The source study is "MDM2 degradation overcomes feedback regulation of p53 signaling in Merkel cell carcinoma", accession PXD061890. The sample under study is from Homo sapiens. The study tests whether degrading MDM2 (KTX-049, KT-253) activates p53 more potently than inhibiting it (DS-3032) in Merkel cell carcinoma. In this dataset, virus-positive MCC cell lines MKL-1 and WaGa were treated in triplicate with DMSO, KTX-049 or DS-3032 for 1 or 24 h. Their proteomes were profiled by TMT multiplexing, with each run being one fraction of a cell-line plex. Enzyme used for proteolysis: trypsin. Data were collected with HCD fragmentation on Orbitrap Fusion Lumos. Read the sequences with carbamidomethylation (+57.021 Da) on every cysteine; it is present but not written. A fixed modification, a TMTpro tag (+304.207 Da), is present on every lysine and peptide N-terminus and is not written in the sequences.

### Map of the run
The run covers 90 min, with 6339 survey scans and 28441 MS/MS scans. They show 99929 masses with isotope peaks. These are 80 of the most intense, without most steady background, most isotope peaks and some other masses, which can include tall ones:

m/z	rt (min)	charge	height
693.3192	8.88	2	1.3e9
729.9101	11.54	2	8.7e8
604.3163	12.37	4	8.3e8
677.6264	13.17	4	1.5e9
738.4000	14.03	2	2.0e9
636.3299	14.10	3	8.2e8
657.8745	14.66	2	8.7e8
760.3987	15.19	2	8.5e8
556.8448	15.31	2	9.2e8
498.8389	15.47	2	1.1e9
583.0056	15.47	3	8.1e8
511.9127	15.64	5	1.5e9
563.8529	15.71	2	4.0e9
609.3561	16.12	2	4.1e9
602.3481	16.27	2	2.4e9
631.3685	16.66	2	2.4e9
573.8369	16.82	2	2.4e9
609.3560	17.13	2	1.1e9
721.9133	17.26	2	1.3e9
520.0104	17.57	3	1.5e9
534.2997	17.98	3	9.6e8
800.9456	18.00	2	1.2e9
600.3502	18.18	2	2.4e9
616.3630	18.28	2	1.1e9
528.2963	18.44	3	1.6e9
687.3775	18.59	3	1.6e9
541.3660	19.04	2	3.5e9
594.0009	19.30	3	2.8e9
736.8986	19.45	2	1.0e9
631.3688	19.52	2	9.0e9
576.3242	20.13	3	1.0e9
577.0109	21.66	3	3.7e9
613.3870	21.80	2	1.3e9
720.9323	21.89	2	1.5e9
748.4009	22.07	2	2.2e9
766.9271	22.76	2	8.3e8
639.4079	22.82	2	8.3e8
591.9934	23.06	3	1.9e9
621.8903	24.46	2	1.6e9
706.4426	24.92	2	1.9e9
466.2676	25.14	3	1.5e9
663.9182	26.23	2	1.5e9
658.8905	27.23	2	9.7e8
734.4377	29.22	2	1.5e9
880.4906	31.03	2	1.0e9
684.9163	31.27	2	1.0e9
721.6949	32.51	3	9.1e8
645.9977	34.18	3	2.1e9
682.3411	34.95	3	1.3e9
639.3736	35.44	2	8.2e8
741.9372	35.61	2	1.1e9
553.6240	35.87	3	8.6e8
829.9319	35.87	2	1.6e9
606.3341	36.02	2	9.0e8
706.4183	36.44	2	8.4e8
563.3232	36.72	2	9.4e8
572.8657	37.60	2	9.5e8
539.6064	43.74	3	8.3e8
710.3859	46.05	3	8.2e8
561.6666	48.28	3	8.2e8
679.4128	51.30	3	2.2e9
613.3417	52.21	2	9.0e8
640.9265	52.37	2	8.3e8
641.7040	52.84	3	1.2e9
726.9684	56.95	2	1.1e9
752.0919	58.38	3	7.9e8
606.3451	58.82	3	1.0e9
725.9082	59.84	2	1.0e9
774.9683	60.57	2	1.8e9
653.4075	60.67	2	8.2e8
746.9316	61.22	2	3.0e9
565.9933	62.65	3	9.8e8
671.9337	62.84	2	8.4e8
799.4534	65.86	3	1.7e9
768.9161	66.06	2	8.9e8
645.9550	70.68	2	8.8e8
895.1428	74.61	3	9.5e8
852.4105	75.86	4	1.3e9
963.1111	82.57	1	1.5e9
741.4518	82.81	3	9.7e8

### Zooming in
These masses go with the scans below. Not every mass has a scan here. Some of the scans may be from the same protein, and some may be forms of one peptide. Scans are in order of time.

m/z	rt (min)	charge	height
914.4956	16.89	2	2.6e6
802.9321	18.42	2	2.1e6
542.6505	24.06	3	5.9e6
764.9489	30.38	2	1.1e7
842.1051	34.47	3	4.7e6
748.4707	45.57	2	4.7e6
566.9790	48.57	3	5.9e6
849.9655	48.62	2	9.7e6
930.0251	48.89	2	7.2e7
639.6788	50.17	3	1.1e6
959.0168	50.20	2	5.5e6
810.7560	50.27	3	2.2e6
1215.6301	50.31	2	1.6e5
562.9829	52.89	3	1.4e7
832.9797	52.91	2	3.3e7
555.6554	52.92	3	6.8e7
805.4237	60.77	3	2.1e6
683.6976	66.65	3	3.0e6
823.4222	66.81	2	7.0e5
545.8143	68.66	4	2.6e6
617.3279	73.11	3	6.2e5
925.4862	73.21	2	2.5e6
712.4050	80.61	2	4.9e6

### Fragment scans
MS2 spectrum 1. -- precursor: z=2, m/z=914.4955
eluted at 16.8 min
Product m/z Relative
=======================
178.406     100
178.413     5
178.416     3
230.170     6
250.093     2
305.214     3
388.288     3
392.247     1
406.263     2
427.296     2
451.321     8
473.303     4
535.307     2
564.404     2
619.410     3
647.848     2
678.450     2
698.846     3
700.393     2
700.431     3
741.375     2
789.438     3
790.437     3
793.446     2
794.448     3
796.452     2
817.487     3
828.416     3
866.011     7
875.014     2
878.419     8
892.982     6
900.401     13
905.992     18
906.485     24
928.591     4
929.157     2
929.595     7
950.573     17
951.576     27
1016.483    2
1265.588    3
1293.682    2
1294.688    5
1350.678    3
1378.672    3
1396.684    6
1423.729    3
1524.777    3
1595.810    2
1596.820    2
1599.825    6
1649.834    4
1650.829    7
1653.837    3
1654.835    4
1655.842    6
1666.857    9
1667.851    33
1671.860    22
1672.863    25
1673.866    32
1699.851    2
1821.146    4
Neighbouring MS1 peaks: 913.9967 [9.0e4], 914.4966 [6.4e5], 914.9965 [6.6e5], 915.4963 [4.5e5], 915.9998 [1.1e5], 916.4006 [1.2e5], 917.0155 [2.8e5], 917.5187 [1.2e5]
Leading candidate: TENNDHINLK + a sodium ion in place of a proton (+21.982 Da) (site open)
Posterior probability: 40%
Protein: Small ubiquitin-related modifier 2 (SUMO2, P61956), if the peptide is right
Annotated peaks:
* 451.321 = y1
* 564.404 = y2
* 678.450 = y3
* 928.591 = y5
* 1293.682 = y8
* 406.263 = b1
* 535.307 = b2
* 900.401 = b5
* 305.214 = tag ion

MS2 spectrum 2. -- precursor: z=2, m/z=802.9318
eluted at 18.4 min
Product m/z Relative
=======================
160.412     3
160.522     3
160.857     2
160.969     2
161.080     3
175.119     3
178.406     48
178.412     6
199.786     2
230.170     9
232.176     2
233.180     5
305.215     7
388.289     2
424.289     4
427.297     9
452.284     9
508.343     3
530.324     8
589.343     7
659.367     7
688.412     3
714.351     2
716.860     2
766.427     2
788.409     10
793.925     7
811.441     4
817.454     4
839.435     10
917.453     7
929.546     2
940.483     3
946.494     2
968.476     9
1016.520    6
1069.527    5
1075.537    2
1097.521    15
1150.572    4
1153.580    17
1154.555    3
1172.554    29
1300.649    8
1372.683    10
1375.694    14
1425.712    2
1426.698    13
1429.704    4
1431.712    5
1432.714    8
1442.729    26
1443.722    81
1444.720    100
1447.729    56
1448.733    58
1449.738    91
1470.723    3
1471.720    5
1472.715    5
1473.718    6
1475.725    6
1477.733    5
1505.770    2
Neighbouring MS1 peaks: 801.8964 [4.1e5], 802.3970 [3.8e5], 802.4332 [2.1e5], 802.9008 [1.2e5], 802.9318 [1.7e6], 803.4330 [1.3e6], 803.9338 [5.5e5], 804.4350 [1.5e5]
Leading candidate: FHVEEEGK + a sodium ion in place of a proton (+21.982 Da) (site open)
Posterior probability: 40%
Protein: Phosphoglycerate kinase 1 (PGK1, P00558) (or a close relative), if the peptide is right
Annotated peaks:
* 508.343 = y2
* 788.409 = y4
* 917.453 = y5
* 1016.520 = y6
* 1153.580 = y7
* 452.284 = b1
* 589.343 = b2
* 688.412 = b3
* 817.454 = b4
* 968.476 = b5
* 1097.521 = b6
* 424.289 = a1
* 940.483 = a5
* 1069.527 = a6
* 793.925 = precursor-H2O 2+
* 305.215 = tag ion

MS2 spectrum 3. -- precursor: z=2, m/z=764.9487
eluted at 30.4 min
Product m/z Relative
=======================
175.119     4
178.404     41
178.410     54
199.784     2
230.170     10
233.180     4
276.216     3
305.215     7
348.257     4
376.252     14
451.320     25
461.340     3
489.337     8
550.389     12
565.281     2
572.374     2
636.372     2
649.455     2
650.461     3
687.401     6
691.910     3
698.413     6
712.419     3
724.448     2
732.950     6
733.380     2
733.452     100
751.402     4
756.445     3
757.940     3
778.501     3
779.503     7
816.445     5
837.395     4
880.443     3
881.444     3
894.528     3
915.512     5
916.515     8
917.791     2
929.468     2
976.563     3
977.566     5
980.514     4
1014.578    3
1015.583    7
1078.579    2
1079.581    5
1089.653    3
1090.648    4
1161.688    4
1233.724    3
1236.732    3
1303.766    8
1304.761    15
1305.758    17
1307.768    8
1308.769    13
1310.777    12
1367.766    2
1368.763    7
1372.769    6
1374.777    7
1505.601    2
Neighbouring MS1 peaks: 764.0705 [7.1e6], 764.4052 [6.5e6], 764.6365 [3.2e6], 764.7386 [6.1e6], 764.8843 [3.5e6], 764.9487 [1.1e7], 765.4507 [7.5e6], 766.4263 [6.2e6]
Leading candidate: ALM(ox)DEVVK
Posterior probability: 99%
Protein: Phosphoglycerate kinase 1 (PGK1, P00558)
Annotated peaks:
* 451.320 = y1
* 550.389 = y2
* 649.455 = y3
* 778.501 = y4
* 376.252 = b1
* 489.337 = b2
* 636.372 = b3
* 751.402 = b4
* 880.443 = b5
* 1078.579 = b7
* 976.563 = y6-CH4SO
* 1089.653 = y7-CH4SO
* 572.374 = b3-CH4SO
* 687.401 = b4-CH4SO
* 816.445 = b5-CH4SO
* 915.512 = b6-CH4SO
* 1014.578 = b7-CH4SO
* 348.257 = a1
* 461.340 = a2
* 732.950 = precursor-CH4SO 2+
* 305.215 = tag ion
* 881.444 = b5 isotope
* 1090.648 = y7-CH4SO isotope

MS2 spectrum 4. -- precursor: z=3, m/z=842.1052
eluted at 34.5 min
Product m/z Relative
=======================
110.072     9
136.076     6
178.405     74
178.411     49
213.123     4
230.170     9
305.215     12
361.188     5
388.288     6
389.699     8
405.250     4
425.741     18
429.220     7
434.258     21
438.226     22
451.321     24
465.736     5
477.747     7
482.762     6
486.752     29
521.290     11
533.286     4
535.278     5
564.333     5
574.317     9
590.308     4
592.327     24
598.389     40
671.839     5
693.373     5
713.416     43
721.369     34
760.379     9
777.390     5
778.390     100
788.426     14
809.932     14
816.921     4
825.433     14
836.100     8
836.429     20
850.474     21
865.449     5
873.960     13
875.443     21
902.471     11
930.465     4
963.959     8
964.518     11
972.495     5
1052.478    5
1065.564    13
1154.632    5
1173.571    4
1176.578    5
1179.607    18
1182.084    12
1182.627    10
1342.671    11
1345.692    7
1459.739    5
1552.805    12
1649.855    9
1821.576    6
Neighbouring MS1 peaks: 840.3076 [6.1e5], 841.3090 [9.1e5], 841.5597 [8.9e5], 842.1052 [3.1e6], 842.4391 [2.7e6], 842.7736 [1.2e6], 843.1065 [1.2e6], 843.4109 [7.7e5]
Leading candidate: ESAEGPPPLYNTNHDFK
Posterior probability: 99%
Protein: Forkhead box protein J2 (FOXJ2, Q9P0K8)
Annotated peaks:
* 451.321 = y1
* 598.389 = y2
* 713.416 = y3
* 850.474 = y4
* 425.741 = y4 2+
* 964.518 = y5
* 482.762 = y5 2+
* 1065.564 = y6
* 533.286 = y6 2+
* 1179.607 = y7
* 590.308 = y7 2+
* 1342.671 = y8
* 671.839 = y8 2+
* 1552.805 = y10
* 1649.855 = y11
* 825.433 = y11 2+
* 873.960 = y12 2+
* 902.471 = y13 2+
* 434.258 = b1
* 521.290 = b2
* 592.327 = b3
* 721.369 = b4
* 778.390 = b5
* 875.443 = b6
* 972.495 = b7
* 1182.627 = b9
* 1345.692 = b10
* 1459.739 = b11
* 963.959 = b15 2+
* 816.921 = y11-NH3 2+
* 865.449 = y12-NH3 2+
* 574.317 = b3-H2O
* 760.379 = b5-H2O
* 564.333 = a3
* 693.373 = a4
* 1154.632 = a9
* 836.100 = precursor-H2O 3+
* 836.429 = precursor-NH3 3+
* 405.250 = internal PPPL
* 110.072 = imm. H
* 136.076 = imm. Y
* 305.215 = tag ion

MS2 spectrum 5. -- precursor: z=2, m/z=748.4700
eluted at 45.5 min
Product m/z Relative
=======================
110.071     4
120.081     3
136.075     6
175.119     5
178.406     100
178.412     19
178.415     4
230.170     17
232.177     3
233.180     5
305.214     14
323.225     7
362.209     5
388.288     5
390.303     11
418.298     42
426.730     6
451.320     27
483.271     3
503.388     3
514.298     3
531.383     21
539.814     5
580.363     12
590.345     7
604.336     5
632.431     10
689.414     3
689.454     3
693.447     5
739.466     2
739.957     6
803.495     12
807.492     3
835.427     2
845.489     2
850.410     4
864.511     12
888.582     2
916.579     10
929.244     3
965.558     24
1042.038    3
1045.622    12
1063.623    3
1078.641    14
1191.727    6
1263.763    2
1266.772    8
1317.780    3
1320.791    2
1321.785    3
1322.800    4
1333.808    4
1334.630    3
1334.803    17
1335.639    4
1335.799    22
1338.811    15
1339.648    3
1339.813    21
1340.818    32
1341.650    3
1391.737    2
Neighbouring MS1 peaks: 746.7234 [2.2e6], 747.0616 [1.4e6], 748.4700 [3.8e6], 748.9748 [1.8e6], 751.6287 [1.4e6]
Leading candidate: LITGNLEK
Posterior probability: 99%
Protein: Coatomer subunit alpha (COPA, P53621)
Annotated peaks:
* 451.320 = y1
* 580.363 = y2
* 693.447 = y3
* 807.492 = y4
* 864.511 = y5
* 965.558 = y6
* 1078.641 = y7
* 418.298 = b1
* 531.383 = b2
* 632.431 = b3
* 689.454 = b4
* 803.495 = b5
* 916.579 = b6
* 1045.622 = b7
* 390.303 = a1
* 503.388 = a2
* 888.582 = a6
* 739.466 = precursor-H2O 2+
* 739.957 = precursor-NH3 2+
* 305.214 = tag ion

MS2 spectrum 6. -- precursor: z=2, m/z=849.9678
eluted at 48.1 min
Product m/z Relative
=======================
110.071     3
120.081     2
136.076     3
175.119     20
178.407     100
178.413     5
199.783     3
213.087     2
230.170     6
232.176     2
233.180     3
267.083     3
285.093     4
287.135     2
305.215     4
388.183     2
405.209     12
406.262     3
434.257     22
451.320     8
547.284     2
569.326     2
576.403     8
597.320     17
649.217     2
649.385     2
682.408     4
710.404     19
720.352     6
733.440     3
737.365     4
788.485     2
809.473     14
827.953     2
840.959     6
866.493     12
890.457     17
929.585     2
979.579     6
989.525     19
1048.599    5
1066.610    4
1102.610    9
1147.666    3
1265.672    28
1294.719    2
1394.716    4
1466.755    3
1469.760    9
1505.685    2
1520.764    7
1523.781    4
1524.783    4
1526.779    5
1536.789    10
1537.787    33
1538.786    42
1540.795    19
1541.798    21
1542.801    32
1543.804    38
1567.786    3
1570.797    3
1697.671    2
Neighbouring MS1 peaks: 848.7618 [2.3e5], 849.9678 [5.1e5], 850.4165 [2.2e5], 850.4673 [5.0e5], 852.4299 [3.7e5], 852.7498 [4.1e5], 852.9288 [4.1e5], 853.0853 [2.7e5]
Leading candidate: EYIVGLSVETER
Posterior probability: 99%
Protein: Coatomer subunit alpha (COPA, P53621)
Annotated peaks:
* 175.119 = y1
* 405.209 = y3
* 720.352 = y6
* 890.457 = y8
* 989.525 = y9
* 1102.610 = y10
* 1265.672 = y11
* 434.257 = b1
* 597.320 = b2
* 710.404 = b3
* 809.473 = b4
* 866.493 = b5
* 979.579 = b6
* 1066.610 = b7
* 1294.719 = b9
* 287.135 = y2-NH3
* 388.183 = y3-NH3
* 1048.599 = b7-H2O
* 1147.666 = b8-H2O
* 406.262 = a1
* 569.326 = a2
* 682.408 = a3
* 840.959 = precursor-H2O 2+
* 136.076 = imm. Y
* 305.215 = tag ion

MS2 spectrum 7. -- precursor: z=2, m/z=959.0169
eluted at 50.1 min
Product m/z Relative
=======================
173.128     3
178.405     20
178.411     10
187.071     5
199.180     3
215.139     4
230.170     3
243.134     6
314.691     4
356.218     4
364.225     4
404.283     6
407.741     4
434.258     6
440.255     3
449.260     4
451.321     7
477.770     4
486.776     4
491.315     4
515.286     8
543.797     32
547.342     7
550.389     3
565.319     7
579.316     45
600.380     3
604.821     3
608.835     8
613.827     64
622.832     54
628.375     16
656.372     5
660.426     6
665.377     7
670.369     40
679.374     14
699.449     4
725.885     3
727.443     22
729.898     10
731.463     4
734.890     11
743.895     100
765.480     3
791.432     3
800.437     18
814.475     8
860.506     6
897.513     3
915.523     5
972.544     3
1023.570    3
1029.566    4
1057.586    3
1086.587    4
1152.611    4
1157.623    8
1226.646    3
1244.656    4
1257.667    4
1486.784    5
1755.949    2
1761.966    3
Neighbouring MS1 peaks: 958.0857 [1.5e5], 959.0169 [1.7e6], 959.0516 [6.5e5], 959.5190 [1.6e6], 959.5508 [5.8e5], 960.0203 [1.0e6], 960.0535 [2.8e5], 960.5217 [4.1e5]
Leading candidate: VSHVSTGGGASLELLEG
Posterior probability: 99%
Protein: Phosphoglycerate kinase 1 (PGK1, P00558) (or a close relative)
Annotated peaks:
* 404.283 = b1
* 491.315 = b2
* 628.375 = b3
* 727.443 = b4
* 814.475 = b5
* 915.523 = b6
* 972.544 = b7
* 1029.566 = b8
* 515.286 = b8 2+
* 1086.587 = b9
* 543.797 = b9 2+
* 1157.623 = b10
* 579.316 = b10 2+
* 1244.656 = b11
* 622.832 = b11 2+
* 679.374 = b12 2+
* 1486.784 = b13
* 743.895 = b13 2+
* 800.437 = b14 2+
* 187.071 = y2-H2O
* 897.513 = b6-H2O
* 1226.646 = b11-H2O
* 613.827 = b11-H2O 2+
* 670.369 = b12-H2O 2+
* 734.890 = b13-H2O 2+
* 791.432 = b14-H2O 2+
* 600.380 = a3
* 699.449 = a4
* 215.139 = internal LE-CO
* 243.134 = internal LE
* 356.218 = internal LEL

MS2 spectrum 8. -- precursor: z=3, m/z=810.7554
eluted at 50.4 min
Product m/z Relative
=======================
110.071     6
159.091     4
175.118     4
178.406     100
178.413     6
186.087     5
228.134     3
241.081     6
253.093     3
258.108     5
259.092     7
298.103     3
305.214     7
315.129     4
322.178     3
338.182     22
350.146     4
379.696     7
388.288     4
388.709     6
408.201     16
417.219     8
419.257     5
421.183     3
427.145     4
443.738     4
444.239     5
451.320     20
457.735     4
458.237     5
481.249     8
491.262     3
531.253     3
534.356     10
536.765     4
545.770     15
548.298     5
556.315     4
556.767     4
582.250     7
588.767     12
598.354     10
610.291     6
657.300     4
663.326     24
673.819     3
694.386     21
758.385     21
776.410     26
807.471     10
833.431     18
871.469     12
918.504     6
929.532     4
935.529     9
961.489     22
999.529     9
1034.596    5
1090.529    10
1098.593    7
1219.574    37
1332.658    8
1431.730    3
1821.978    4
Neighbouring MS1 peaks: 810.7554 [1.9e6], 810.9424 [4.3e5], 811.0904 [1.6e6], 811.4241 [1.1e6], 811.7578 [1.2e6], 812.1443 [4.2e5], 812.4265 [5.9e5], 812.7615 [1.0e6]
Leading candidate: NEDLGQEEIVQLCM(ox)K
Posterior probability: 99%
Protein: Glutamine and serine-rich protein 1 (QSER1, Q2KHR3)
Annotated peaks:
* 451.320 = y1
* 598.354 = y2
* 758.385 = y3
* 379.696 = y3 2+
* 871.469 = y4
* 999.529 = y5
* 1098.593 = y6
* 419.257 = b1
* 548.298 = b2
* 663.326 = b3
* 776.410 = b4
* 833.431 = b5
* 961.489 = b6
* 1090.529 = b7
* 1219.574 = b8
* 1332.658 = b9
* 1431.730 = b10
* 534.356 = y2-CH4SO
* 694.386 = y3-CH4SO
* 807.471 = y4-CH4SO
* 935.529 = y5-CH4SO
* 1034.596 = y6-CH4SO
* 315.129 = internal GQE
* 305.214 = tag ion

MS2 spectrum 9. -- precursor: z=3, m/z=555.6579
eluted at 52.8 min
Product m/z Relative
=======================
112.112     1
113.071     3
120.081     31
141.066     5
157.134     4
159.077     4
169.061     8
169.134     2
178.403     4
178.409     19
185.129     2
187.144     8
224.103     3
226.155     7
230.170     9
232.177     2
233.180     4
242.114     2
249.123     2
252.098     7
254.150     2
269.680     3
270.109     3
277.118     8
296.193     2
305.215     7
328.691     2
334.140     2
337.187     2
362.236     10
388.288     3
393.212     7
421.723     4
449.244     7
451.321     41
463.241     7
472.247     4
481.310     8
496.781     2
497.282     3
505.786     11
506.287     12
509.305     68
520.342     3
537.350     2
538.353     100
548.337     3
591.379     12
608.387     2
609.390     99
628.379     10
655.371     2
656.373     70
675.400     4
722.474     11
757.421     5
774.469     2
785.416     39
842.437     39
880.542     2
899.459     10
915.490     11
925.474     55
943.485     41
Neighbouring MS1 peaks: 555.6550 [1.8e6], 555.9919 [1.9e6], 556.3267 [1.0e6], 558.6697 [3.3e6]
Leading candidate: GFFEGTIASK
Posterior probability: 99%
Protein: Coatomer subunit alpha (COPA, P53621)
Annotated peaks:
* 451.321 = y1
* 538.353 = y2
* 269.680 = y2 2+
* 609.390 = y3
* 722.474 = y4
* 880.542 = y6
* 362.236 = b1
* 509.305 = b2
* 656.373 = b3
* 785.416 = b4
* 842.437 = b5
* 943.485 = b6
* 520.342 = y2-H2O
* 591.379 = y3-H2O
* 296.193 = y3-H2O 2+
* 496.781 = y7-NH3 2+
* 925.474 = b6-H2O
* 481.310 = a2
* 628.379 = a3
* 757.421 = a4
* 915.490 = a6
* 141.066 = internal GT-H2O
* 157.134 = internal IA-CO
* 159.077 = internal GT
* 185.129 = internal IA
* 249.123 = internal FE-CO
* 277.118 = internal FE
* 334.140 = internal FEG
* 120.081 = imm. F
* 305.215 = tag ion

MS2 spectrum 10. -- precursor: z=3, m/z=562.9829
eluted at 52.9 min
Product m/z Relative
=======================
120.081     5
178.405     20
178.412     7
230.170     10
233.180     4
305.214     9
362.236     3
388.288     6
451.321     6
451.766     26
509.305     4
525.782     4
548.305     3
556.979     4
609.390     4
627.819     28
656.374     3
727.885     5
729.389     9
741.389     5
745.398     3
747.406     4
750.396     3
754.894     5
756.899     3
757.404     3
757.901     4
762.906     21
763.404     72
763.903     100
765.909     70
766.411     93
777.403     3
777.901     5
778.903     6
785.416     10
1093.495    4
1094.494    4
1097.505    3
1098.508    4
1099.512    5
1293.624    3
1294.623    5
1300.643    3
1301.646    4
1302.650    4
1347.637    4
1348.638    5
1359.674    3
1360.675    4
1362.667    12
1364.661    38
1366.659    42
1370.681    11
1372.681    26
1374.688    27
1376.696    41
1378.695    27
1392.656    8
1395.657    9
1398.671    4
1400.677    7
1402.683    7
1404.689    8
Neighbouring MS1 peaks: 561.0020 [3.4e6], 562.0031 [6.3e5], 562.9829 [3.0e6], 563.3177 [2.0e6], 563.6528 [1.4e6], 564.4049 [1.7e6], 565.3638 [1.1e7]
Leading candidate: unidentified

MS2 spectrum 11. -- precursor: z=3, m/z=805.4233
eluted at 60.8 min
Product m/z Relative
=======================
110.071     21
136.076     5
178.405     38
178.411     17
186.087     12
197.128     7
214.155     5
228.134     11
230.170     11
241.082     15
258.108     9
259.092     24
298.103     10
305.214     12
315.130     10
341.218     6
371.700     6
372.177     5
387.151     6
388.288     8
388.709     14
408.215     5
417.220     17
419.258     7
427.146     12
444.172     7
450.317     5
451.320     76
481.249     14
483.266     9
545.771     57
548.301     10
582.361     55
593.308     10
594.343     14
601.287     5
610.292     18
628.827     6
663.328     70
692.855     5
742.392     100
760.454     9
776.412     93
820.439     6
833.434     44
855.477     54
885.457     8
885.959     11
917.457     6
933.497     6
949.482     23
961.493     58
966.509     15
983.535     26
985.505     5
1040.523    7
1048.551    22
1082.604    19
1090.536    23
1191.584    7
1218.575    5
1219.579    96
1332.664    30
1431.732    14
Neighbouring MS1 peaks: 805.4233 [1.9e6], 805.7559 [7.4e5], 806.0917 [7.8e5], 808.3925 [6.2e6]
Compared with scan 8, this peptide measures about 16.00 Da lighter. Shared peaks include scan 8's b4, b5, b6, b7, b8, b9, b10 and y1. Moved by the same mass, divided by the ion's charge: that scan's y2 to 582.361, y3 to 742.392, y3 2+ to 371.700, y4 to 855.477, y5 to 983.535.
Leading candidate: NEDLGQEEIVQLCMK
Posterior probability: 99%
Protein: Glutamine and serine-rich protein 1 (QSER1, Q2KHR3)
Annotated peaks:
* 451.320 = y1
* 582.361 = y2
* 742.392 = y3
* 371.700 = y3 2+
* 855.477 = y4
* 983.535 = y5
* 1082.604 = y6
* 419.258 = b1
* 548.301 = b2
* 663.328 = b3
* 776.412 = b4
* 833.434 = b5
* 961.493 = b6
* 1090.536 = b7
* 1219.579 = b8
* 1332.664 = b9
* 1431.732 = b10
* 966.509 = y5-NH3
* 933.497 = a6
* 1191.584 = a8
* 186.087 = internal GQ
* 228.134 = internal VQ
* 241.082 = internal EE-H2O
* 258.108 = internal QE
* 259.092 = internal EE
* 315.130 = internal GQE
* 341.218 = internal IVQ
* 372.177 = internal EEI
* 387.151 = internal QEE
* 444.172 = internal GQEE
* 305.214 = tag ion

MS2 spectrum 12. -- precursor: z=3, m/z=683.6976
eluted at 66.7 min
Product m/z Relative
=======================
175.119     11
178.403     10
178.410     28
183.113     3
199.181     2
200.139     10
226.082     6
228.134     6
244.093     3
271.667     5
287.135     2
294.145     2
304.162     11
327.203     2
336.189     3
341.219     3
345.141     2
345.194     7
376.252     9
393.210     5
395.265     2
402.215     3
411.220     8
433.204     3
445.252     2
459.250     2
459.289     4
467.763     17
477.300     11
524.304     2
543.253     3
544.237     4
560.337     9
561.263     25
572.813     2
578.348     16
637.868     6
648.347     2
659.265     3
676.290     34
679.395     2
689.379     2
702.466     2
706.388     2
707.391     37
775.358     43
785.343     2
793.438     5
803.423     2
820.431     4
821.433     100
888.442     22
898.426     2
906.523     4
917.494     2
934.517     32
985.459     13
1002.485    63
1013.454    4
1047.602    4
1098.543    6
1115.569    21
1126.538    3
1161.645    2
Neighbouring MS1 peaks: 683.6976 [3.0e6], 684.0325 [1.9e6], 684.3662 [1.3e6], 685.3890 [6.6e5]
Leading candidate: ATTENLLNLVDQEER
Posterior probability: 99%
Protein: TGF-beta-activated kinase 1 and MAP3K7-binding protein 3 (TAB3, Q8N5C8)
Annotated peaks:
* 175.119 = y1
* 304.162 = y2
* 433.204 = y3
* 561.263 = y4
* 676.290 = y5
* 775.358 = y6
* 888.442 = y7
* 1002.485 = y8
* 1115.569 = y9
* 376.252 = b1
* 477.300 = b2
* 578.348 = b3
* 707.391 = b4
* 821.433 = b5
* 934.517 = b6
* 1047.602 = b7
* 1161.645 = b8
* 287.135 = y2-NH3
* 543.253 = y4-H2O
* 544.237 = y4-NH3
* 659.265 = y5-NH3
* 985.459 = y8-NH3
* 1098.543 = y9-NH3
* 459.289 = b2-H2O
* 560.337 = b3-H2O
* 689.379 = b4-H2O
* 803.423 = b5-H2O
* 917.494 = b6-NH3
* 679.395 = a4
* 793.438 = a5
* 906.523 = a6
* 200.139 = internal NL-CO
* 226.082 = internal EN-H2O
* 228.134 = internal NL
* 244.093 = internal EN
* 327.203 = internal NLV
* 341.219 = internal NLL
* 345.141 = internal TEN

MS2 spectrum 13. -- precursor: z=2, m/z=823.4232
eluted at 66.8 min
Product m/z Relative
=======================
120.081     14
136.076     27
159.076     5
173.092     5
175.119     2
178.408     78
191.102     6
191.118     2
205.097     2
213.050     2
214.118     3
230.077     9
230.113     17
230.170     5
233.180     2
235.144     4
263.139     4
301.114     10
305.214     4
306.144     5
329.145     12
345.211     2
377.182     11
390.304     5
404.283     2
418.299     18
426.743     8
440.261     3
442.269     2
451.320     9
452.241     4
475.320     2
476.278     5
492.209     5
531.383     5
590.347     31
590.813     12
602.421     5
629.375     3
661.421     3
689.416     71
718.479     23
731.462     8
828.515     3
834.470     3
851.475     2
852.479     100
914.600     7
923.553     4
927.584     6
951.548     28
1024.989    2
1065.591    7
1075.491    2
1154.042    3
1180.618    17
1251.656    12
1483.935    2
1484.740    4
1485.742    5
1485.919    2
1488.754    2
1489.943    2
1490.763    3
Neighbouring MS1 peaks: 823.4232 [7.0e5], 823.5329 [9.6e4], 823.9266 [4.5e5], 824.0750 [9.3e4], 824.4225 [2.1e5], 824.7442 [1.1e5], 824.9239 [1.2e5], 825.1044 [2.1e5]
Leading candidate: LGDVYVNDAFGTA
Posterior probability: 99%
Protein: Phosphoglycerate kinase 1 (PGK1, P00558) (or a close relative)
Annotated peaks:
* 191.102 = y2
* 418.299 = b1
* 475.320 = b2
* 590.347 = b3
* 689.416 = b4
* 852.479 = b5
* 951.548 = b6
* 1065.591 = b7
* 1180.618 = b8
* 1251.656 = b9
* 173.092 = y2-H2O
* 230.113 = y3-H2O
* 377.182 = y4-H2O
* 834.470 = b5-H2O
* 390.304 = a1
* 661.421 = a4
* 923.553 = a6
* 159.076 = internal GT
* 205.097 = internal FG
* 214.118 = internal VN
* 230.077 = internal ND
* 235.144 = internal VY-CO
* 263.139 = internal VY
* 301.114 = internal NDA
* 306.144 = internal FGT
* 329.145 = internal VND
* 492.209 = internal YVND
* 120.081 = imm. F
* 136.076 = imm. Y
* 305.214 = tag ion

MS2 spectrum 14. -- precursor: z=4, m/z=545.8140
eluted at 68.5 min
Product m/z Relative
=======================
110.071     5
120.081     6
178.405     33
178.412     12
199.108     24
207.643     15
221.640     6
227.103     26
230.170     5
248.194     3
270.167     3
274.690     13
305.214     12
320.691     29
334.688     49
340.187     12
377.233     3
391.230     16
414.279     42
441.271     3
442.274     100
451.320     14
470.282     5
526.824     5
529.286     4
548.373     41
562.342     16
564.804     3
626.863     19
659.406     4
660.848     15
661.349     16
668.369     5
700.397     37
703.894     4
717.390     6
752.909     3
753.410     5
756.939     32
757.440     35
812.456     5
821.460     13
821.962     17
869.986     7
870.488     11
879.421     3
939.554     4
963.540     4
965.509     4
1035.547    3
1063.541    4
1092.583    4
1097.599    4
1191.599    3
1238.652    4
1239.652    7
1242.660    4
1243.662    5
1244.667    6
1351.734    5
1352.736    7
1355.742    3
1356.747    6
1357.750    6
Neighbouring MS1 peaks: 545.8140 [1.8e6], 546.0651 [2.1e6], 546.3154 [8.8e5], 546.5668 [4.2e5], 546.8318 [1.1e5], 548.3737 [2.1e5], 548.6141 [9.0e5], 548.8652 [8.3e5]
Leading candidate: unidentified

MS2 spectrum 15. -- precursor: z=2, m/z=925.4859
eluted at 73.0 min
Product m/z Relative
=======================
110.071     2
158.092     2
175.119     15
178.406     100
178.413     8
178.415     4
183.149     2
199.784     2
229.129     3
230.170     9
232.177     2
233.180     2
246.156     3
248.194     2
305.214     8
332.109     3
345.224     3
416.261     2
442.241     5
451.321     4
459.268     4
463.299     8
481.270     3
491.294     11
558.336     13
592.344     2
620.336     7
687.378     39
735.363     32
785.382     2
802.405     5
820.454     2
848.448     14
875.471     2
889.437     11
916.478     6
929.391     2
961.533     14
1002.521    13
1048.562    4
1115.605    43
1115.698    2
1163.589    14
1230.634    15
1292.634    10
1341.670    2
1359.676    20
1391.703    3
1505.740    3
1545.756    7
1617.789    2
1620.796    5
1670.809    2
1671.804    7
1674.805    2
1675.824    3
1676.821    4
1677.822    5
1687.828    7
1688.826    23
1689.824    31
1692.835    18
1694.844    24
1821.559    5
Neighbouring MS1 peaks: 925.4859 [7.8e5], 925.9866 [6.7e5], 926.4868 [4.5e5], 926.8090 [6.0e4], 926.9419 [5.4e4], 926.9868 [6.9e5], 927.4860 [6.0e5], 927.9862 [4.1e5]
Leading candidate: WEDILSDEVNVAR
Posterior probability: 99%
Protein: Cartilage acidic protein 1 (CRTAC1, Q9NQ79)
Annotated peaks:
* 175.119 = y1
* 246.156 = y2
* 345.224 = y3
* 459.268 = y4
* 558.336 = y5
* 687.378 = y6
* 802.405 = y7
* 889.437 = y8
* 1002.521 = y9
* 1115.605 = y10
* 1230.634 = y11
* 1359.676 = y12
* 491.294 = b1
* 620.336 = b2
* 735.363 = b3
* 848.448 = b4
* 961.533 = b5
* 1048.562 = b6
* 1163.589 = b7
* 1292.634 = b8
* 1391.703 = b9
* 1505.740 = b10
* 158.092 = y1-NH3
* 229.129 = y2-NH3
* 442.241 = y4-NH3
* 785.382 = y7-NH3
* 1341.670 = y12-H2O
* 463.299 = a1
* 592.344 = a2
* 820.454 = a4
* 916.478 = precursor-H2O 2+
* 332.109 = internal SDE
* 305.214 = tag ion

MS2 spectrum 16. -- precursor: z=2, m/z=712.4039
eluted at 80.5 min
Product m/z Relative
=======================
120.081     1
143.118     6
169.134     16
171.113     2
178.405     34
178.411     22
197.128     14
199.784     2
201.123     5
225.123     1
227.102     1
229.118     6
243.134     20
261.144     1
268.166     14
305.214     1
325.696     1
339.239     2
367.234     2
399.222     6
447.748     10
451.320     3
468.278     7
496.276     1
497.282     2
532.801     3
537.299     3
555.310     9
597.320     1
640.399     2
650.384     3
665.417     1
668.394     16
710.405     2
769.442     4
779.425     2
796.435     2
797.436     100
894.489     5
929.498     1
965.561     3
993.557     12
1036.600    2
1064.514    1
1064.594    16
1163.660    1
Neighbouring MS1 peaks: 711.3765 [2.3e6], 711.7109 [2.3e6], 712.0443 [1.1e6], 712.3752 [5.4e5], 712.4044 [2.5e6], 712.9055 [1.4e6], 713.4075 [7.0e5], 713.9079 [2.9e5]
Leading candidate: YSLEPVAVEL
Posterior probability: 99%
Protein: Phosphoglycerate kinase 1 (PGK1, P00558)
Annotated peaks:
* 261.144 = y2
* 468.278 = b1
* 555.310 = b2
* 668.394 = b3
* 797.436 = b4
* 894.489 = b5
* 993.557 = b6
* 1064.594 = b7
* 1163.660 = b8
* 243.134 = y2-H2O
* 537.299 = b2-H2O
* 650.384 = b3-H2O
* 779.425 = b4-H2O
* 640.399 = a3
* 769.442 = a4
* 965.561 = a6
* 1036.600 = a7
* 143.118 = internal VA-CO
* 169.134 = internal PV-CO
* 171.113 = internal VA
* 197.128 = internal PV
* 201.123 = internal SL
* 227.102 = internal EP
* 229.118 = internal VE
* 268.166 = internal PVA
* 367.234 = internal PVAV
* 399.222 = internal VAVE
* 496.276 = internal PVAVE
* 305.214 = tag ion

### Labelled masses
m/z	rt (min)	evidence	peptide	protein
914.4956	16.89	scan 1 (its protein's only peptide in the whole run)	TENNDHINLK plus a sodium ion in place of a proton (+21.982 Da), site not determined (only a guess)	SUMO2, if the peptide is right (rests on one peptide)
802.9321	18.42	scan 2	FHVEEEGK with a sodium ion in place of a proton (+21.982 Da) (unlocalised) (only a guess)	PGK1 (or a close relative), if the peptide is right
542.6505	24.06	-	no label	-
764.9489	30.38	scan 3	ALM(ox)DEVVK	PGK1
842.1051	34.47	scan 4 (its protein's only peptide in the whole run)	ESAEGPPPLYNTNHDFK	FOXJ2 (rests on one peptide)
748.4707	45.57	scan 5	LITGNLEK	COPA
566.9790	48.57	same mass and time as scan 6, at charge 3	EYIVGLSVETER	COPA
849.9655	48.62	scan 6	EYIVGLSVETER	COPA
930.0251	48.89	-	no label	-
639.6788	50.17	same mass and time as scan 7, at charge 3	VSHVSTGGGASLELLEG	PGK1 (or a close relative)
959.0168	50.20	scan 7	VSHVSTGGGASLELLEG	PGK1 (or a close relative)
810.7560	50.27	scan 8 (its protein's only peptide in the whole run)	NEDLGQEEIVQLCM(ox)K	QSER1 (rests on one peptide)
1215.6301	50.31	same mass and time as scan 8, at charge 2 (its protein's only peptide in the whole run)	NEDLGQEEIVQLCM(ox)K	QSER1 (rests on one peptide)
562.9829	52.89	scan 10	no label	-
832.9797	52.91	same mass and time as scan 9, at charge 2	GFFEGTIASK	COPA
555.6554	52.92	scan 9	GFFEGTIASK	COPA
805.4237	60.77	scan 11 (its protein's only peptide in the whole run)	NEDLGQEEIVQLCMK	QSER1 (rests on one peptide)
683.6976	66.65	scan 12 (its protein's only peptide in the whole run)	ATTENLLNLVDQEER	TAB3 (rests on one peptide)
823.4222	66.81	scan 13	LGDVYVNDAFGTA	PGK1 (or a close relative)
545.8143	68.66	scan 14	no label	-
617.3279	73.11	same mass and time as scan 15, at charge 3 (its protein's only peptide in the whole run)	WEDILSDEVNVAR	CRTAC1 (rests on one peptide)
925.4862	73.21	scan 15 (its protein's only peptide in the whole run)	WEDILSDEVNVAR	CRTAC1 (rests on one peptide)
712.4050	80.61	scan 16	YSLEPVAVEL	PGK1

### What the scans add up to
- Scans 3, 7, 13 and 16: 4 peptides of Phosphoglycerate kinase 1 (PGK1, P00558). These scans cover residues 76-85, 157-169, 354-361 and 389-405 of its 417 residues. 2 of the peptides could also come from a close relative. Scan 2 may belong here too.
- Scans 5, 6 and 9: 3 peptides of Coatomer subunit alpha (COPA, P53621). These scans cover residues 708-715, 816-825 and 1059-1070 of its 1224 residues.